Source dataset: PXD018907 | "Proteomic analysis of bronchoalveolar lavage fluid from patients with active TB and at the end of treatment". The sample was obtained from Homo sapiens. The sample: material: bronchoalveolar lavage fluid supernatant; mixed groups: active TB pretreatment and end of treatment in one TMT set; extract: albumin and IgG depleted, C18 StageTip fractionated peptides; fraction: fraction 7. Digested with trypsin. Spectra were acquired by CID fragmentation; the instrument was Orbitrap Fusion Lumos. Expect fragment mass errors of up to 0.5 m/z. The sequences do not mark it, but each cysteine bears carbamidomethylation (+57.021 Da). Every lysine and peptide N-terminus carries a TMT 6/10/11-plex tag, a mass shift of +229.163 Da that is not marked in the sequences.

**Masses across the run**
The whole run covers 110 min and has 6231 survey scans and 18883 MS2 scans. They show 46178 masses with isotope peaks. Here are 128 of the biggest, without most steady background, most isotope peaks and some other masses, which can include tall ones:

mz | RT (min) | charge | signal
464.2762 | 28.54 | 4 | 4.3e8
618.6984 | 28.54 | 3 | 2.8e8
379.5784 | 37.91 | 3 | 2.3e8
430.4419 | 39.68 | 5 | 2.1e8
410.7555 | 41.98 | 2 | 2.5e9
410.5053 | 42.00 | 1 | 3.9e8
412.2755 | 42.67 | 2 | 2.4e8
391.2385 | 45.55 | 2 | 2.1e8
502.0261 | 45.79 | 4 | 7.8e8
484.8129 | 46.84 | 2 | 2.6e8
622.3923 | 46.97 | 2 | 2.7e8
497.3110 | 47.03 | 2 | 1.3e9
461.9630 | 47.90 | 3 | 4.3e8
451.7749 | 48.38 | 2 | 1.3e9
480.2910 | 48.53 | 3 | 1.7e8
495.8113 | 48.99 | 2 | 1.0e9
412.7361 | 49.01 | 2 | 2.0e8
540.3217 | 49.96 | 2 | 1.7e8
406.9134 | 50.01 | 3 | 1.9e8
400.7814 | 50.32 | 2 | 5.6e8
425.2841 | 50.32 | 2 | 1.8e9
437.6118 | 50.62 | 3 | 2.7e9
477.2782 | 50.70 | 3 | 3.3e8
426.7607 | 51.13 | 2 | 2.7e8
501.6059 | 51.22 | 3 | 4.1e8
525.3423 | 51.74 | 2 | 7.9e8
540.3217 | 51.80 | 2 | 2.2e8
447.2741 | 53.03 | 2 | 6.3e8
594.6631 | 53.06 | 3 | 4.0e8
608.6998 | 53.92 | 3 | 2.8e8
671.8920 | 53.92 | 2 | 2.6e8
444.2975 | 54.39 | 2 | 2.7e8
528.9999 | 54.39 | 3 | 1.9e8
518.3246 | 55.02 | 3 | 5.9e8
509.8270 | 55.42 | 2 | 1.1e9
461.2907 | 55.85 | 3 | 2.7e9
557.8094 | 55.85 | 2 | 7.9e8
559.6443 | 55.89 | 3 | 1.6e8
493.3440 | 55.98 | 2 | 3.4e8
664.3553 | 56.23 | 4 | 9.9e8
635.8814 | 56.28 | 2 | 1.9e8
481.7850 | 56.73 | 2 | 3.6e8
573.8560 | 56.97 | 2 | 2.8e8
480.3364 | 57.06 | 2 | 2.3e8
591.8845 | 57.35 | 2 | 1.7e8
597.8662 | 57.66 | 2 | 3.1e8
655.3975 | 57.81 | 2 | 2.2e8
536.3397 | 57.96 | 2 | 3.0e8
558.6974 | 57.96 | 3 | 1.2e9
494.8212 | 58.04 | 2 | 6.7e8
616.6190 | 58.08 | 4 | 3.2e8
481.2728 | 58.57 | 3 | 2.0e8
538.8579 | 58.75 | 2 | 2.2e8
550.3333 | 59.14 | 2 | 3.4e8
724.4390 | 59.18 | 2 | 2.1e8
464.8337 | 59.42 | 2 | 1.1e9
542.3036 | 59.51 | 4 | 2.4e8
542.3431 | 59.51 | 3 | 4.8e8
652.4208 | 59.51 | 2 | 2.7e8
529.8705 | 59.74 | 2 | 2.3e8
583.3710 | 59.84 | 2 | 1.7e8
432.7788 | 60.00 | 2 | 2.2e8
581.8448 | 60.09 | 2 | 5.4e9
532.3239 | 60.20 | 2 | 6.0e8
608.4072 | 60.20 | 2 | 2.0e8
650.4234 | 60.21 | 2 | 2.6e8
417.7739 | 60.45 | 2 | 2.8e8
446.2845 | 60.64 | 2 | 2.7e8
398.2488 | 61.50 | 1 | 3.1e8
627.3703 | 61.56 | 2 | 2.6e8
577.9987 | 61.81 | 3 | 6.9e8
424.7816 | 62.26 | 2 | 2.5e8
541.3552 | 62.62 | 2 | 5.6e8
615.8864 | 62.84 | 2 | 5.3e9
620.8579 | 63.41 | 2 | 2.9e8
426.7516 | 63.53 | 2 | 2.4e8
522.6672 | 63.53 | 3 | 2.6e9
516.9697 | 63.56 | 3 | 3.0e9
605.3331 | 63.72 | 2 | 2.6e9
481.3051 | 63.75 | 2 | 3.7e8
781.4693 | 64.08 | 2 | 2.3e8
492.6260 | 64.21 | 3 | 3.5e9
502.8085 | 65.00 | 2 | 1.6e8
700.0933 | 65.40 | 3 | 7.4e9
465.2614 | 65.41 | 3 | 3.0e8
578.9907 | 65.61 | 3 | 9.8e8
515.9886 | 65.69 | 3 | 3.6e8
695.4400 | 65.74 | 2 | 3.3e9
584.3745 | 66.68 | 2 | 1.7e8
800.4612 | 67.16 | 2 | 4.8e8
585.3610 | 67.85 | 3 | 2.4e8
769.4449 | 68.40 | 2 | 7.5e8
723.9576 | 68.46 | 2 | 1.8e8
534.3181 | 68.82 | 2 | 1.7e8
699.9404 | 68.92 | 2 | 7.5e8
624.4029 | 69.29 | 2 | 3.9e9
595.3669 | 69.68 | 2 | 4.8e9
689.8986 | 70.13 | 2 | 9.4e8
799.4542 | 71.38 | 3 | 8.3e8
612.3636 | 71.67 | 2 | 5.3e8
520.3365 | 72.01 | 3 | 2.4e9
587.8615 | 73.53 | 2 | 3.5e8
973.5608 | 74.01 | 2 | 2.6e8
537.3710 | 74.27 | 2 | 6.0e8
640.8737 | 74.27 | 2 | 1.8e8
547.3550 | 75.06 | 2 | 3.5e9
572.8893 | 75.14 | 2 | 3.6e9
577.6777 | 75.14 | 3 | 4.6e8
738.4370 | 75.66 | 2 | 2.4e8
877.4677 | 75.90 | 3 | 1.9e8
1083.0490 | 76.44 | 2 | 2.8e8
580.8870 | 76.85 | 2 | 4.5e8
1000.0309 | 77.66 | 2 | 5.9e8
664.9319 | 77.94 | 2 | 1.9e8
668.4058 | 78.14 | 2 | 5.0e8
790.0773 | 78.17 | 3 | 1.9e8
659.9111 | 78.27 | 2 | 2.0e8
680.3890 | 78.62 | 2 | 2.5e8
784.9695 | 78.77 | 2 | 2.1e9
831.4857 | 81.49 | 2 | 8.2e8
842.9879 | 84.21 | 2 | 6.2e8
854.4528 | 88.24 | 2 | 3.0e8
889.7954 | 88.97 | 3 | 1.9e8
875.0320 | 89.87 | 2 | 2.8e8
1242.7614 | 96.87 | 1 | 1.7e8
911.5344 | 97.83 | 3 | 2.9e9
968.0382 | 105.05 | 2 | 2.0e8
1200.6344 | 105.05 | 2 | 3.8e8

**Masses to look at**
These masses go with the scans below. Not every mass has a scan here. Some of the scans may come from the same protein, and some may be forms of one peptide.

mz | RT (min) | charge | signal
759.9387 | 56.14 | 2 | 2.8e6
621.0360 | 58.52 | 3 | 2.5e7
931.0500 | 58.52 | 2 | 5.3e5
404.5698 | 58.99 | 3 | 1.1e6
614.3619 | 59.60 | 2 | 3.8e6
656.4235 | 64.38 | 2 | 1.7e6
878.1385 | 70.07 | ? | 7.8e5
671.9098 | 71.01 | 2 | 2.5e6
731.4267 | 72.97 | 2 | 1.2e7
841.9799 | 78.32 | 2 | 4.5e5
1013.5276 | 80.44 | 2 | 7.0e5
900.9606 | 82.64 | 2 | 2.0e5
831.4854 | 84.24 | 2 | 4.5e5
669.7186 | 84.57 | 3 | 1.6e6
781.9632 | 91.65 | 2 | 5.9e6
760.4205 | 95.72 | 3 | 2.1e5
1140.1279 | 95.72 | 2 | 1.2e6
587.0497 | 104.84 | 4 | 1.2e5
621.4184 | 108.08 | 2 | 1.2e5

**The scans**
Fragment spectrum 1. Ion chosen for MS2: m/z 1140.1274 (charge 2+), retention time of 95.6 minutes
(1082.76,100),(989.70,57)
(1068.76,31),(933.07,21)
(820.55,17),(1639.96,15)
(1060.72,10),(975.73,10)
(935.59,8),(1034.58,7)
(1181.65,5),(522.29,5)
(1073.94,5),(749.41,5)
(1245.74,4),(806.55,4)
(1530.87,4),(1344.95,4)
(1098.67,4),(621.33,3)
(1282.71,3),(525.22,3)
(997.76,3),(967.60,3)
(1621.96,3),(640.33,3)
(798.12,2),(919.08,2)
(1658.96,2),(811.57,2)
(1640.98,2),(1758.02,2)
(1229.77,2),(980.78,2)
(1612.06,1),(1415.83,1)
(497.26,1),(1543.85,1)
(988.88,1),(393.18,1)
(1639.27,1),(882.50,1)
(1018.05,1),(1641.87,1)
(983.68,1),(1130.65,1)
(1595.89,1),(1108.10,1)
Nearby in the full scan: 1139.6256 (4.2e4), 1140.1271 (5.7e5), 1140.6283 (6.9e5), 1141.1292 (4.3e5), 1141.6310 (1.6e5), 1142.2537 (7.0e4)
Assignment: YEVQGEVFTKPQLWP (0.99)
Protein: C-reactive protein (CRP, P02741)
Assigned peaks:
m/z 1082.76: b14++
m/z 989.70: b13++
m/z 933.07: b12++
m/z 820.55: b10++
m/z 1639.96: b10
m/z 935.59: b6
m/z 1034.58: b7
m/z 1181.65: b8
m/z 522.29: b2
m/z 749.41: b4
m/z 1245.74: y8
m/z 806.55: b5
m/z 1530.87: y11
m/z 1344.95: y9
m/z 1098.67: y7
m/z 621.33: b3
m/z 1282.71: b9
m/z 525.22: y4-H2O
m/z 997.76: y6
m/z 1621.96: b10-H2O
m/z 640.33: y5
m/z 1658.96: y12

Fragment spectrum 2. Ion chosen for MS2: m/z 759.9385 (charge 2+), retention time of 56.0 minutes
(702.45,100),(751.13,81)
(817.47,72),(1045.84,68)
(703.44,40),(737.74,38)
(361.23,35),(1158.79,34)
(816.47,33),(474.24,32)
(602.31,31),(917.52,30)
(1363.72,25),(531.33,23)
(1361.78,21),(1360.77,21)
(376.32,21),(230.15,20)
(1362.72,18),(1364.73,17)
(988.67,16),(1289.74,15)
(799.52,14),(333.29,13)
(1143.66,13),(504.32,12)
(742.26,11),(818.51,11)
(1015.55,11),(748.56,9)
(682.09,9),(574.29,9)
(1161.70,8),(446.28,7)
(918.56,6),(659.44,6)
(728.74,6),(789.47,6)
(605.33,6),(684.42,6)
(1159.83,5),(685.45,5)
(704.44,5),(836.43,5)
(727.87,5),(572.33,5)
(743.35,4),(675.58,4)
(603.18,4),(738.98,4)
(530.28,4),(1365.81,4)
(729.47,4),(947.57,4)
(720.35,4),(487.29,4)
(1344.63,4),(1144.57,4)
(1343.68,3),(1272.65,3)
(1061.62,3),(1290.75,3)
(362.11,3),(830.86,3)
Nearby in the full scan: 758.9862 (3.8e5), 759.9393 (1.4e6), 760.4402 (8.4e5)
Assignment: MLGATNPTQK (0.99)
Protein: Complement C2 (C2, P06681)
Assigned peaks:
m/z 702.45: y4
m/z 751.13: p-H2O++
m/z 817.47: b6
m/z 1045.84: y8
m/z 361.23: b1
m/z 1158.79: y9
m/z 816.47: y5
m/z 474.24: b2
m/z 602.31: b4
m/z 917.52: y6
m/z 531.33: b3
m/z 376.32: y1
m/z 988.67: y7
m/z 799.52: y5-NH3 or b6-H2O
m/z 333.29: a1
m/z 1143.66: b9
m/z 504.32: y2
m/z 818.51: b6 iso1
m/z 1015.55: b8
m/z 574.29: a4
m/z 446.28: a2
m/z 918.56: y6 iso1
m/z 789.47: a6
m/z 605.33: y3
m/z 684.42: y4-H2O
m/z 1159.83: y9 iso1
m/z 603.18: b4 iso1
m/z 487.29: y2-NH3
m/z 1144.57: b9 iso1
m/z 362.11: b1 iso1

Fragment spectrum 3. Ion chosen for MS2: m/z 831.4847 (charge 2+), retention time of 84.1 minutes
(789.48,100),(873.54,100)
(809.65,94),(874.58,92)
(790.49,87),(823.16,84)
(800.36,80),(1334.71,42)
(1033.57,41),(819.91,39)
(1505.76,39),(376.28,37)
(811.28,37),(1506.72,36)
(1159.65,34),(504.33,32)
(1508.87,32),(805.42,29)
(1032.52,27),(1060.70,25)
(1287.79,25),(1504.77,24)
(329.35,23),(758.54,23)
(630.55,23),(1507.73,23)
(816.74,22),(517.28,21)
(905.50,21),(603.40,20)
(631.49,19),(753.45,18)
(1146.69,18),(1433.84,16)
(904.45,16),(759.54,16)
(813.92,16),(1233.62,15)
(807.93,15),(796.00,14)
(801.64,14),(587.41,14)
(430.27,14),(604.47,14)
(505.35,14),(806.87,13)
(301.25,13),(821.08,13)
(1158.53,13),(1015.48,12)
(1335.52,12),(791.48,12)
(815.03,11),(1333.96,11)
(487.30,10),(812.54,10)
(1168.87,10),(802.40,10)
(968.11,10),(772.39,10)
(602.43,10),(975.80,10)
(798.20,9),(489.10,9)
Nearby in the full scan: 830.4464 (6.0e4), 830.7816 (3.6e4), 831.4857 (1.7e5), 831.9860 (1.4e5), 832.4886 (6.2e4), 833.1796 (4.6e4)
Assignment: VTSIQDWVQK (0.99)
Protein: Haptoglobin (HP, P00738)
Assigned peaks:
m/z 789.48: y4
m/z 873.54: b6
m/z 376.28: y1
m/z 504.33: y2
m/z 1032.52: y6
m/z 329.35: b1
m/z 758.54: b5
m/z 630.55: b4
m/z 517.28: b3
m/z 603.40: y3
m/z 904.45: y5
m/z 430.27: b2
m/z 505.35: y2 iso1
m/z 301.25: a1
m/z 1158.53: b8
m/z 487.30: y2-NH3
m/z 772.39: y4-NH3
m/z 602.43: a4

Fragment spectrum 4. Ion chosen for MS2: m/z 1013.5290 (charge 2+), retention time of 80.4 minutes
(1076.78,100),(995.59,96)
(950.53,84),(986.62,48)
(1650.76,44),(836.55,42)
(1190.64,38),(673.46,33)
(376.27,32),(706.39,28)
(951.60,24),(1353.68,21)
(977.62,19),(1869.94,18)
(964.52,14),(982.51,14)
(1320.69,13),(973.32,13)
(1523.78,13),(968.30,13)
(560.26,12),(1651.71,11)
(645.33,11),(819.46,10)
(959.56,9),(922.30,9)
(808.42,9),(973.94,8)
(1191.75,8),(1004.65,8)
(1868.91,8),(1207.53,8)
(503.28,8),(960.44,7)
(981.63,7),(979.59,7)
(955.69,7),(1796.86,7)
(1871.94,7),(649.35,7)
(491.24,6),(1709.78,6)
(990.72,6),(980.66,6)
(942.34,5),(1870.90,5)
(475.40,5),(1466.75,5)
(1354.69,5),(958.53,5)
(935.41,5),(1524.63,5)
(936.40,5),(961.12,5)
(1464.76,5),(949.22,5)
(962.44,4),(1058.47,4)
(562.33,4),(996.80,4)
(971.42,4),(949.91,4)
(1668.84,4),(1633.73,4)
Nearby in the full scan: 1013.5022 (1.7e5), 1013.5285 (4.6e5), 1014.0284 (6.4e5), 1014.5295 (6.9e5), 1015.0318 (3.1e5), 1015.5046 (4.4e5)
Assignment: SWGLYNPCLGSADK (0.99)
Protein: Complement C2 (C2, P06681)
Assigned peaks:
m/z 1076.78: y8
m/z 950.53: b6
m/z 1650.76: b13
m/z 836.55: b5
m/z 1190.64: y9
m/z 673.46: b4
m/z 376.27: y1
m/z 706.39: y5
m/z 951.60: b6 iso1
m/z 1353.68: y10
m/z 1320.69: b9
m/z 1523.78: y12
m/z 560.26: b3
m/z 1651.71: b13 iso1
m/z 645.33: a4
m/z 819.46: y6
m/z 808.42: a5
m/z 1191.75: y9 iso1
m/z 1004.65: p-H2O++
m/z 1207.53: b8
m/z 503.28: b2
m/z 979.59: y7
m/z 649.35: y4
m/z 491.24: y2
m/z 1709.78: y13
m/z 980.66: y7 iso1
m/z 475.40: a2
m/z 1466.75: y11
m/z 1354.69: y10 iso1
m/z 1524.63: y12 iso1
m/z 1464.76: b11
m/z 962.44: y7-NH3
m/z 1058.47: y8-H2O
m/z 562.33: y3
m/z 1633.73: b13-NH3

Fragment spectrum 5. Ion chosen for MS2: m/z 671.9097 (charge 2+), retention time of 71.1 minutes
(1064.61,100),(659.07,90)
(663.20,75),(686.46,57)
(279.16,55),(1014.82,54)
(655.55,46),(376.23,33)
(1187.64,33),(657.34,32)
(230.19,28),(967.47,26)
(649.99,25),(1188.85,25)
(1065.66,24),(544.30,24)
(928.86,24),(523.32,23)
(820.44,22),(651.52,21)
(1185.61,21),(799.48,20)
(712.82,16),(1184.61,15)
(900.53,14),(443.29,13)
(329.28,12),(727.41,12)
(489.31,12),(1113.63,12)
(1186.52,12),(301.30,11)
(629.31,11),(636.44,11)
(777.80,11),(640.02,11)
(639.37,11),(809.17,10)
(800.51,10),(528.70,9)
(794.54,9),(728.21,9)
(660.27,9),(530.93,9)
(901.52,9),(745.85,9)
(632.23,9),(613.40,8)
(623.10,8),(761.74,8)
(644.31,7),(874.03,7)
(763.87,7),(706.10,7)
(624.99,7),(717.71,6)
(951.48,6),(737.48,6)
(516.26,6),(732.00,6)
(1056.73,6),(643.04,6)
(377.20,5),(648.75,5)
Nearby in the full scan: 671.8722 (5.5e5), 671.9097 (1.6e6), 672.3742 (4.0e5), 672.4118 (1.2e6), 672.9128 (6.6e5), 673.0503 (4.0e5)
Assignment: VNTIYFK (0.99)
Protein: Antithrombin-III (SERPINC1, P01008)
Assigned peaks:
m/z 663.20: p-H2O++
m/z 686.46: y3
m/z 376.23: y1
m/z 657.34: b4
m/z 967.47: b6
m/z 544.30: b3
m/z 523.32: y2
m/z 820.44: b5
m/z 799.48: y4
m/z 900.53: y5
m/z 443.29: b2
m/z 329.28: b1
m/z 301.30: a1
m/z 639.37: b4-H2O
m/z 800.51: y4 iso1
m/z 901.52: y5 iso1
m/z 516.26: a3
m/z 377.20: y1 iso1

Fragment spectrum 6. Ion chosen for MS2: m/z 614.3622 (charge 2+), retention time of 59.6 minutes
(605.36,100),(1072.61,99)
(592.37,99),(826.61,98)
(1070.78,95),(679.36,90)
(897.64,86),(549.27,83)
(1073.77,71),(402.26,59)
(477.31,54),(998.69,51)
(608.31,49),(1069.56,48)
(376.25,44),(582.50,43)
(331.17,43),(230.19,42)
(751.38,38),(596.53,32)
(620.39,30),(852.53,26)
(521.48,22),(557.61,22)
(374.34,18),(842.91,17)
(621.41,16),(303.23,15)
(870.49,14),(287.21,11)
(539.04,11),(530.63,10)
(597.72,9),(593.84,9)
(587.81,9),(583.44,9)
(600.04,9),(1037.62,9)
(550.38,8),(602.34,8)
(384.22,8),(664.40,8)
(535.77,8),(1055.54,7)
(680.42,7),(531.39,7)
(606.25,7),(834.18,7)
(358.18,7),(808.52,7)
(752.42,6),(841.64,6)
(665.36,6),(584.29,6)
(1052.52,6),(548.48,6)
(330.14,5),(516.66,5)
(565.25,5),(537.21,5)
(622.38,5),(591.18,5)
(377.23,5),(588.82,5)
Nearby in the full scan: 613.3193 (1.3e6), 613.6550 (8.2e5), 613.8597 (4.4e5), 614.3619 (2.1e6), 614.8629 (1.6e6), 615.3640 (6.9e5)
Assignment: TAFAMTK (0.99)
Protein: Antithrombin-III (SERPINC1, P01008)
Assigned peaks:
m/z 605.36: p-H2O++
m/z 826.61: y5
m/z 679.36: y4
m/z 897.64: y6
m/z 549.27: b3
m/z 402.26: b2
m/z 477.31: y2
m/z 608.31: y3
m/z 376.25: y1
m/z 331.17: b1
m/z 751.38: b5
m/z 620.39: b4
m/z 852.53: b6
m/z 374.34: a2
m/z 621.41: b4 iso1
m/z 303.23: a1
m/z 550.38: b3 iso1
m/z 602.34: b4-H2O
m/z 384.22: b2-H2O
m/z 680.42: y4 iso1
m/z 358.18: y1-H2O
m/z 808.52: y5-H2O
m/z 752.42: b5 iso1
m/z 377.23: y1 iso1

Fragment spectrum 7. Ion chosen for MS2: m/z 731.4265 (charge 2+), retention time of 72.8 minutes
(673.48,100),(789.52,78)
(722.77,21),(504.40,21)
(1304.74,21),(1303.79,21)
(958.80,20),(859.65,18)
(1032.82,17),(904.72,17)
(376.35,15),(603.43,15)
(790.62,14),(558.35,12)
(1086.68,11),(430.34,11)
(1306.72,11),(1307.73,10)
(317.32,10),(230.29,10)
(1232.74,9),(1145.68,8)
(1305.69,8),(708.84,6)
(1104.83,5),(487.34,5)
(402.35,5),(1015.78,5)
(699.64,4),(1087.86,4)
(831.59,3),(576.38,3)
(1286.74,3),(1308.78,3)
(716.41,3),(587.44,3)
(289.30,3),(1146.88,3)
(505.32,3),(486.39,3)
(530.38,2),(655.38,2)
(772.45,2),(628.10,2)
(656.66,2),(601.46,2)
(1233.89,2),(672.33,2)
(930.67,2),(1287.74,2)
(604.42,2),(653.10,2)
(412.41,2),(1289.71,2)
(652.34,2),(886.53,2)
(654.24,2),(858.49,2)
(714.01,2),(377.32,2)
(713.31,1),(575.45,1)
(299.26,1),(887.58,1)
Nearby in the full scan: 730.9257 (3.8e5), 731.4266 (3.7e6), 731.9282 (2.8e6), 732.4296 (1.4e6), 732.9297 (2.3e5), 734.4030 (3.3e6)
Against scan 3, the neutral mass is about 200.12 Da lighter. Shared peaks include scan 3's y1, y2, y3, y4, y5 and y6. Shifted by that mass: that scan's b3 to 317.32 (b1 here), b4 to 430.34 (b2 here), b5 to 558.35 (b3 here), b6 to 673.48 (b4 here), b8 to 958.80 (b6 here).
Assignment: SIQDWVQK (0.99)
Protein: Haptoglobin (HP, P00738)
Assigned peaks:
m/z 673.48: b4
m/z 789.52: y4
m/z 722.77: p-H2O++
m/z 504.40: y2
m/z 958.80: b6
m/z 859.65: b5
m/z 1032.82: y6
m/z 904.72: y5
m/z 376.35: y1
m/z 603.43: y3
m/z 790.62: y4 iso1
m/z 558.35: b3
m/z 1086.68: b7
m/z 430.34: b2
m/z 317.32: b1
m/z 1145.68: y7
m/z 487.34: y2-NH3
m/z 402.35: a2
m/z 1087.86: b7 iso1
m/z 831.59: a5
m/z 289.30: a1
m/z 505.32: y2 iso1
m/z 486.39: y2-H2O
m/z 530.38: a3
m/z 655.38: b4-H2O
m/z 772.45: y4-NH3
m/z 930.67: a6
m/z 604.42: y3 iso1
m/z 412.41: b2-H2O
m/z 377.32: y1 iso1

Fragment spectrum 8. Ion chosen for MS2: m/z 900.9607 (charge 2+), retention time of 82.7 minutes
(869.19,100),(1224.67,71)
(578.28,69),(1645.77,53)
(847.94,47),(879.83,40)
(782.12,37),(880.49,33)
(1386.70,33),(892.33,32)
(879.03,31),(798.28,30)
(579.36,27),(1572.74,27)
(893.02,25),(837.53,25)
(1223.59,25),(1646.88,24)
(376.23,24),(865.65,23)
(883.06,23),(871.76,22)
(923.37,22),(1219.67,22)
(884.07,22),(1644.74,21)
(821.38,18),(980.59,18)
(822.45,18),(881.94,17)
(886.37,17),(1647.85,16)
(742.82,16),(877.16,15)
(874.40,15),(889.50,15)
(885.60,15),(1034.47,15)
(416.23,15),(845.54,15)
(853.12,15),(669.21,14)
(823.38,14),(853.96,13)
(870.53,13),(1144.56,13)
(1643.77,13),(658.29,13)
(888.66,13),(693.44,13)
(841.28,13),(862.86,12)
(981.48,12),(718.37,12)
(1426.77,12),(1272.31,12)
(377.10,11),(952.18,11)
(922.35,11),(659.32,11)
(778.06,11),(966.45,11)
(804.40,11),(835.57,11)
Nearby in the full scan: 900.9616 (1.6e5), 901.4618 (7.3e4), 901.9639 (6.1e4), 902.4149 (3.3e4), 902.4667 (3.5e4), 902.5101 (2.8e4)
Assignment: WGGQYTWDMAK (0.99)
Protein: Fibrinogen beta chain (FGB, P02675)
Assigned peaks:
m/z 578.28: y3
m/z 892.33: p-H2O++
m/z 879.03: y5
m/z 579.36: y3 iso1
m/z 1223.59: b8
m/z 376.23: y1
m/z 821.38: b5
m/z 980.59: y6
m/z 416.23: b1
m/z 658.29: b4
m/z 693.44: y4 or y10++
m/z 981.48: y6 iso1
m/z 922.35: b6
m/z 804.40: b5-NH3

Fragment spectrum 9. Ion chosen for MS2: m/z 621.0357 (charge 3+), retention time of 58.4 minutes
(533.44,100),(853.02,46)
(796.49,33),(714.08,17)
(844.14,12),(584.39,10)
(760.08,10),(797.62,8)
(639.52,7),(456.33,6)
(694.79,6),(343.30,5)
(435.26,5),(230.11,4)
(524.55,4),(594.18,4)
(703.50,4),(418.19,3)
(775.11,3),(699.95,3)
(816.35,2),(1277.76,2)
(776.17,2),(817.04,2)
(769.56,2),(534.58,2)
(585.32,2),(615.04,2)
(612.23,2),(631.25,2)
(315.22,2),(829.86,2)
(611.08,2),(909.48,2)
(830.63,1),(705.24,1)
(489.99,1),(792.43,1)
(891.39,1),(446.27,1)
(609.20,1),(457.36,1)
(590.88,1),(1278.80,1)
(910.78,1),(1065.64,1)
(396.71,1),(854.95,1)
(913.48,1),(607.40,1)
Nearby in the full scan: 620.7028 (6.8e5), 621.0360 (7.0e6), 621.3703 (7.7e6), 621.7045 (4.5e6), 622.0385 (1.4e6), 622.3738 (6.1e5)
Assignment: LIQPDSSVKPYR (0.99)
Protein: Fibrinogen beta chain (FGB, P02675)
Assigned peaks:
m/z 533.44: y7++
m/z 796.49: b5
m/z 714.08: b9++
m/z 844.14: b11++
m/z 584.39: b3
m/z 760.08: y11++
m/z 797.62: b5 iso1
m/z 639.52: y9++
m/z 456.33: b2
m/z 343.30: b1
m/z 435.26: y3
m/z 524.55: y7-H2O++
m/z 703.50: y10++
m/z 418.19: y3-NH3
m/z 1277.76: y9
m/z 585.32: b3 iso1
m/z 615.04: p-H2O+++
m/z 457.36: b2 iso1
m/z 1278.80: y9 iso1
m/z 1065.64: y7

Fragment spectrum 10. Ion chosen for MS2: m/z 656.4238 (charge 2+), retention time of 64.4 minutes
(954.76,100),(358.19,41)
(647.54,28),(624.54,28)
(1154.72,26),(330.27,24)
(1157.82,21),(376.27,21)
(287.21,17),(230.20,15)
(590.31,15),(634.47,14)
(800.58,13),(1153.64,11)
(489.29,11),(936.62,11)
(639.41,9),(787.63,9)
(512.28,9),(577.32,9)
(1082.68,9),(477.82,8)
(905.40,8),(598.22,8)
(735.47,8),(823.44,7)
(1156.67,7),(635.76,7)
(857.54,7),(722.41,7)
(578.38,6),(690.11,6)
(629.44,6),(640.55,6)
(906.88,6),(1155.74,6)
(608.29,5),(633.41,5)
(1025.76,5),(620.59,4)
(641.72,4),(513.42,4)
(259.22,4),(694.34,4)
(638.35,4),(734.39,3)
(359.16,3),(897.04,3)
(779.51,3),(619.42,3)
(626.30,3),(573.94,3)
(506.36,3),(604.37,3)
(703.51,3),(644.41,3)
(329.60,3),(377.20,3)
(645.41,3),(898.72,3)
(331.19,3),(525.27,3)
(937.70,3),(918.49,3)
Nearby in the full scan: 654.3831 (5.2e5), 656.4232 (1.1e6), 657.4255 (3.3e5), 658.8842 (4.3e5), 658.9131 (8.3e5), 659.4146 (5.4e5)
Assignment: GAPGPLTLK (0.99)
Protein: Zyxin (ZYX, Q15942)
Assigned peaks:
m/z 954.76: y7
m/z 358.19: b2
m/z 647.54: p-H2O++
m/z 330.27: a2
m/z 376.27: y1
m/z 287.21: b1
m/z 590.31: y3
m/z 800.58: y5
m/z 489.29: y2
m/z 936.62: b8
m/z 512.28: b4
m/z 477.82: y7++
m/z 823.44: b7
m/z 857.54: y6
m/z 722.41: b6
m/z 1025.76: y8
m/z 259.22: a1
m/z 703.51: y4
m/z 377.20: y1 iso1
m/z 937.70: b8 iso1
m/z 918.49: b8-H2O

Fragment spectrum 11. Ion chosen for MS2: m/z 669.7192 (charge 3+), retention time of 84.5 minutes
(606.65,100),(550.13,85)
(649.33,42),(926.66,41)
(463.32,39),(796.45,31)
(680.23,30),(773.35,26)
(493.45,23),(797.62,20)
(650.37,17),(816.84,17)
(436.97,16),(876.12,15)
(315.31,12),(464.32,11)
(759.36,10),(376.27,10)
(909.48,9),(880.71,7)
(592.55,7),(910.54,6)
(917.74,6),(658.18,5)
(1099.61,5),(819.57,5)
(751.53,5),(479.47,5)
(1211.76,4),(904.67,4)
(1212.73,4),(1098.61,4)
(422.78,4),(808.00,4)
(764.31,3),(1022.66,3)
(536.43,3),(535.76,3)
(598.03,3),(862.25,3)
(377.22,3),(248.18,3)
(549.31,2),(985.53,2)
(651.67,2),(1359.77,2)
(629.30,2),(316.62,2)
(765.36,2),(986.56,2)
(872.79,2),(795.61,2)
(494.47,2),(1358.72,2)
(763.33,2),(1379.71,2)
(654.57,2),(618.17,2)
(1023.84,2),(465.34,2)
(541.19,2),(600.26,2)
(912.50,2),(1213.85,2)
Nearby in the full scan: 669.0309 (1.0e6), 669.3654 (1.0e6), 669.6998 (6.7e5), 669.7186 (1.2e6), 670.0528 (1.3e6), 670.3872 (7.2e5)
Assignment: RQDNEILIFWSK (0.99)
Protein: C-reactive protein (CRP, P02741)
Assigned peaks:
m/z 606.65: b8++
m/z 550.13: b7++
m/z 649.33: y3
m/z 463.32: y2
m/z 796.45: y4
m/z 680.23: b9++
m/z 773.35: b10++
m/z 493.45: b6++
m/z 797.62: y4 iso1
m/z 650.37: y3 iso1
m/z 816.84: b11++
m/z 436.97: b5++
m/z 315.31: b3++
m/z 464.32: y2 iso1
m/z 376.27: y1
m/z 909.48: y5
m/z 910.54: y5 iso1
m/z 1211.76: b8
m/z 1212.73: b8 iso1
m/z 1098.61: b7
m/z 1022.66: y6
m/z 377.22: y1 iso1
m/z 985.53: b6
m/z 629.30: b3
m/z 1358.72: b9
m/z 1023.84: y6 iso1

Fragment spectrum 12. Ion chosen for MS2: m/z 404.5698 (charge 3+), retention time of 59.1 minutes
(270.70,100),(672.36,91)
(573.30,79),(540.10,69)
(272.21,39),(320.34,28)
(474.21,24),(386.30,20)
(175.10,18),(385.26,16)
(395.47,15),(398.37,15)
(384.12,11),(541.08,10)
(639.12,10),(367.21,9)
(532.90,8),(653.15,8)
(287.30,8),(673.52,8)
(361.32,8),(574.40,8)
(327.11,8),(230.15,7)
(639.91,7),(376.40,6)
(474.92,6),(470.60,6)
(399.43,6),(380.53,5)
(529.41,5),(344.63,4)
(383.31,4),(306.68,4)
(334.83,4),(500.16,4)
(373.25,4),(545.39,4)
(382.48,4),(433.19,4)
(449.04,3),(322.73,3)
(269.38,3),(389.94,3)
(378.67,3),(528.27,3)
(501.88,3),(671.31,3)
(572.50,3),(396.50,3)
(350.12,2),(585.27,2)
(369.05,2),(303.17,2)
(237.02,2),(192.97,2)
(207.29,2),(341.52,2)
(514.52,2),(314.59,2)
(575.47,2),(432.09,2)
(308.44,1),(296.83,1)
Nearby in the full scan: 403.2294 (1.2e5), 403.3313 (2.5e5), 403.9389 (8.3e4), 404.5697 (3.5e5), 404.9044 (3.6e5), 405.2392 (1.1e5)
Assignment: MLVVHMPR (0.98)
Protein: Antithrombin-III (SERPINC1, P01008)
Assigned peaks:
m/z 270.70: y4++
m/z 672.36: b4
m/z 573.30: b3
m/z 540.10: y4
m/z 272.21: y2
m/z 320.34: y5++
m/z 474.21: b2
m/z 175.10: y1
m/z 385.26: y3-H2O
m/z 541.08: y4 iso1
m/z 639.12: y5
m/z 673.52: b4 iso1
m/z 574.40: b3 iso1

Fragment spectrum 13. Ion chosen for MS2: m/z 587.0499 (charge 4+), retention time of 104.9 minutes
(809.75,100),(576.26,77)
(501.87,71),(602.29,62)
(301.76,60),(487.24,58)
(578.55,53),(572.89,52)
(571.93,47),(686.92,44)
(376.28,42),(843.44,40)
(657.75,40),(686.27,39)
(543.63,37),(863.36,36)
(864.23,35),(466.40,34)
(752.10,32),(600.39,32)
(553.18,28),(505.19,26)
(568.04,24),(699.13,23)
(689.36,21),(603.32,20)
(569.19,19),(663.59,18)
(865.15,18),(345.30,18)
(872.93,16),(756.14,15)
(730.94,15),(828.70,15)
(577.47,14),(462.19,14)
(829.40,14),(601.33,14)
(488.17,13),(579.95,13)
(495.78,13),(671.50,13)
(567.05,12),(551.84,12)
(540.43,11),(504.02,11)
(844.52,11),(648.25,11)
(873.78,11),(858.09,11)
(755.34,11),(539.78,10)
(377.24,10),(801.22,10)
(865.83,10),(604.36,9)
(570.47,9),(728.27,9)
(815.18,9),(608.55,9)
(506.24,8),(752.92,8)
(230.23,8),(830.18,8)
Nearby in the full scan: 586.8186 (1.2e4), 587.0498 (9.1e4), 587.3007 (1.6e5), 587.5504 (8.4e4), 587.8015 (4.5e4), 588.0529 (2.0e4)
Assignment: EQLQDMGLVDLFSPEK + a calcium ion in place of two protons (+37.947 Da) (site open) (0.90)
Protein: Antithrombin-III (SERPINC1, P01008)
Assigned peaks:
m/z 809.75: y12++
m/z 602.29: y3
m/z 301.76: y3++
m/z 487.24: b2
m/z 572.89: b8++
m/z 376.28: y1
m/z 843.44: b5
m/z 657.75: y9++
m/z 686.27: y10++
m/z 863.36: b13-H2O++
m/z 752.10: y11++
m/z 600.39: b3
m/z 505.19: y2
m/z 689.36: y4
m/z 603.32: y3 iso1
m/z 345.30: y4++
m/z 488.17: b2 iso1
m/z 844.52: b5 iso1
m/z 755.34: b11++
m/z 377.24: y1 iso1
m/z 506.24: y2 iso1

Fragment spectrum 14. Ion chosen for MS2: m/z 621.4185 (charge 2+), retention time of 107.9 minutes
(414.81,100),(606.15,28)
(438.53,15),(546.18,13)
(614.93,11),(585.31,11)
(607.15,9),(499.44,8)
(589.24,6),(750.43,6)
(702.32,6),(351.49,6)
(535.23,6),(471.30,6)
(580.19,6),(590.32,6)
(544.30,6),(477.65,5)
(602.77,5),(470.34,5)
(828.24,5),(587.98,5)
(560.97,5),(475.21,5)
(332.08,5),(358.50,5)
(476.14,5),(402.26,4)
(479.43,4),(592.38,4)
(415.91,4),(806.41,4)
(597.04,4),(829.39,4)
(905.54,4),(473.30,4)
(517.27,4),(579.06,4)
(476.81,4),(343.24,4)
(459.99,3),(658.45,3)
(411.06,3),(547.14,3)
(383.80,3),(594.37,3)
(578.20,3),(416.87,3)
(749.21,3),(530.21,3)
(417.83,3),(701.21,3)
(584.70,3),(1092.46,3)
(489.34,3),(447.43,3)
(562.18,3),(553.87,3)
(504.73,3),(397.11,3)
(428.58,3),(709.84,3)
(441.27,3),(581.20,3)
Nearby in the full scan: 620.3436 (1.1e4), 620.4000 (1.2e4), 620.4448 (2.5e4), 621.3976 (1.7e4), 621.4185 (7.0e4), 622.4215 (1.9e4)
Assignment: not identified

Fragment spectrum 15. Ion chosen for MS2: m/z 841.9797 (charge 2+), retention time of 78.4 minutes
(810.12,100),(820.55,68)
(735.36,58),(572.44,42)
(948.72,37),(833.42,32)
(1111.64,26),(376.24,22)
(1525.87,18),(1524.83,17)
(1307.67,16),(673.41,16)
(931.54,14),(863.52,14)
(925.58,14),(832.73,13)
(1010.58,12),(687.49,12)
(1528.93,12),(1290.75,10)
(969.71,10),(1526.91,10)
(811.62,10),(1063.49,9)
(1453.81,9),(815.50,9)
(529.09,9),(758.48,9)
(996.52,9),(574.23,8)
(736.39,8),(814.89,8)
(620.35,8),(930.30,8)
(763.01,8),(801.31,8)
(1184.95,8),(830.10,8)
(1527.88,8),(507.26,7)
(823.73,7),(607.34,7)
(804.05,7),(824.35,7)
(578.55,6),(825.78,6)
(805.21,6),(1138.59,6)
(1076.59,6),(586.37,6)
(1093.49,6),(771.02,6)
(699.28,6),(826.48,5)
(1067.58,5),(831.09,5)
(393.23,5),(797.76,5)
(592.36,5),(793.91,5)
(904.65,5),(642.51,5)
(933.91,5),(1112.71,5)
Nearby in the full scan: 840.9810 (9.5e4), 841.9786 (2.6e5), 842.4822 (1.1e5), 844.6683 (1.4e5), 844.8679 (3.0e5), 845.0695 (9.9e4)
Assignment: YNLDQFTPVK (0.99)
Protein: F-actin-capping protein subunit alpha-2 (CAPZA2, P47755)
Assigned peaks:
m/z 820.55: y5
m/z 735.36: b4
m/z 572.44: y3
m/z 948.72: y6
m/z 833.42: p-H2O++
m/z 1111.64: b7
m/z 376.24: y1
m/z 1307.67: b9
m/z 673.41: y4
m/z 931.54: y6-NH3
m/z 863.52: b5
m/z 1010.58: b6
m/z 1290.75: y9
m/z 1063.49: y7
m/z 736.39: b4 iso1
m/z 620.35: b3
m/z 507.26: b2
m/z 1093.49: b7-H2O
m/z 393.23: b1
m/z 592.36: a3
m/z 1112.71: b7 iso1

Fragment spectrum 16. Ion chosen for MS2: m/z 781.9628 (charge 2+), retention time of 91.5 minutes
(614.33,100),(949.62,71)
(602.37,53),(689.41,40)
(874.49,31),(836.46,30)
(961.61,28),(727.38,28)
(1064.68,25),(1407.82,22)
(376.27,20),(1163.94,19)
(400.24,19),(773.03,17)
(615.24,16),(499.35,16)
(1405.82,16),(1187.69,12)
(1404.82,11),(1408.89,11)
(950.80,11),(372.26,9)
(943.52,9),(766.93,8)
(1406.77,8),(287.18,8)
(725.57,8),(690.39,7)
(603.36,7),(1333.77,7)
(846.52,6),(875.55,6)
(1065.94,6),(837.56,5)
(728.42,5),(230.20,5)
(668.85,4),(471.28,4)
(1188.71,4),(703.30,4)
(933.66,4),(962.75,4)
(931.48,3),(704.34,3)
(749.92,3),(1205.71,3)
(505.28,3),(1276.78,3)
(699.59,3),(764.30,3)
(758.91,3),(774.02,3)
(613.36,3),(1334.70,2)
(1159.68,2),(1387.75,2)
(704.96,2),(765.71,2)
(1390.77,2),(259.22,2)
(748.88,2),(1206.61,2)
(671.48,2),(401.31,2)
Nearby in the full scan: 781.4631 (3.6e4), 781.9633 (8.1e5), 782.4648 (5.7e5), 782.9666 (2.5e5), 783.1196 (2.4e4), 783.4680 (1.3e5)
Relative to scan 13, this peptide measures about 782.26 Da lighter. Shared peaks include scan 13's y1, y2, y3 and y4.
Assignment: GLVDLFSPEK (0.99)
Protein: Antithrombin-III (SERPINC1, P01008)
Assigned peaks:
m/z 614.33: b4
m/z 949.62: y6
m/z 602.37: y3
m/z 689.41: y4
m/z 874.49: b6
m/z 836.46: y5
m/z 961.61: b7
m/z 727.38: b5
m/z 1064.68: y7
m/z 376.27: y1
m/z 400.24: b2
m/z 773.03: p-H2O++
m/z 615.24: b4 iso1
m/z 499.35: b3
m/z 1187.69: b9
m/z 950.80: y6 iso1
m/z 372.26: a2
m/z 943.52: b7-H2O
m/z 287.18: b1
m/z 690.39: y4 iso1
m/z 603.36: y3 iso1
m/z 846.52: a6
m/z 875.55: b6 iso1
m/z 837.56: y5 iso1
m/z 728.42: b5 iso1
m/z 471.28: a3
m/z 1188.71: b9 iso1
m/z 962.75: b7 iso1
m/z 931.48: y6-H2O
m/z 505.28: y2
m/z 1276.78: y9
m/z 259.22: a1
m/z 401.31: b2 iso1

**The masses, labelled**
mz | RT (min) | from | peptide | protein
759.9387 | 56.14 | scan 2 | MLGATNPTQK | C2
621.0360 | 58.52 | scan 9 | LIQPDSSVKPYR | FGB
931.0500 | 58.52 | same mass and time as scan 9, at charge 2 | LIQPDSSVKPYR | FGB
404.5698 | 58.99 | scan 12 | MLVVHMPR | SERPINC1
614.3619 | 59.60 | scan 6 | TAFAMTK | SERPINC1
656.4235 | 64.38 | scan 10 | GAPGPLTLK | ZYX
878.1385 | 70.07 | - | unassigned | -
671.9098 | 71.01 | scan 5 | VNTIYFK | SERPINC1
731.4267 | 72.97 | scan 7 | SIQDWVQK | HP
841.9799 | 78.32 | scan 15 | YNLDQFTPVK | CAPZA2
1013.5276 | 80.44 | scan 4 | SWGLYNPCLGSADK | C2
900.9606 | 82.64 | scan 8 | WGGQYTWDMAK | FGB
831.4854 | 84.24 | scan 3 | VTSIQDWVQK | HP
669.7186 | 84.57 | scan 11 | RQDNEILIFWSK | CRP
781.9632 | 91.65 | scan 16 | GLVDLFSPEK | SERPINC1
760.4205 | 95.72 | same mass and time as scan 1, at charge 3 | YEVQGEVFTKPQLWP | CRP
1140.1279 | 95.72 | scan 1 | YEVQGEVFTKPQLWP | CRP
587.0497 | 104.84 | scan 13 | EQLQDMGLVDLFSPEK + a calcium ion in place of two protons (+37.947 Da) (site open) | SERPINC1
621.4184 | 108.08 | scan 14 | unassigned | -

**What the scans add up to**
- Scans 1 and 11: 2 peptides of C-reactive protein (CRP, P02741). These scans cover residues 76-87 and 210-224 of its 224 residues.
- Scans 2 and 4: 2 peptides of Complement C2 (C2, P06681). These scans cover residues 227-236 and 698-711 of its 752 residues.
- Scans 3 and 7: 2 peptides of Haptoglobin (HP, P00738). These scans cover residues 392-401 of its 406 residues.
- Scans 5, 6, 12, 13 and 16: 5 peptides of Antithrombin-III (SERPINC1, P01008). These scans cover residues 117-123, 248-254, 347-354 and 365-380 of its 464 residues.
- Scans 8 and 9: 2 peptides of Fibrinogen beta chain (FGB, P02675). These scans cover residues 256-267 and 448-458 of its 491 residues.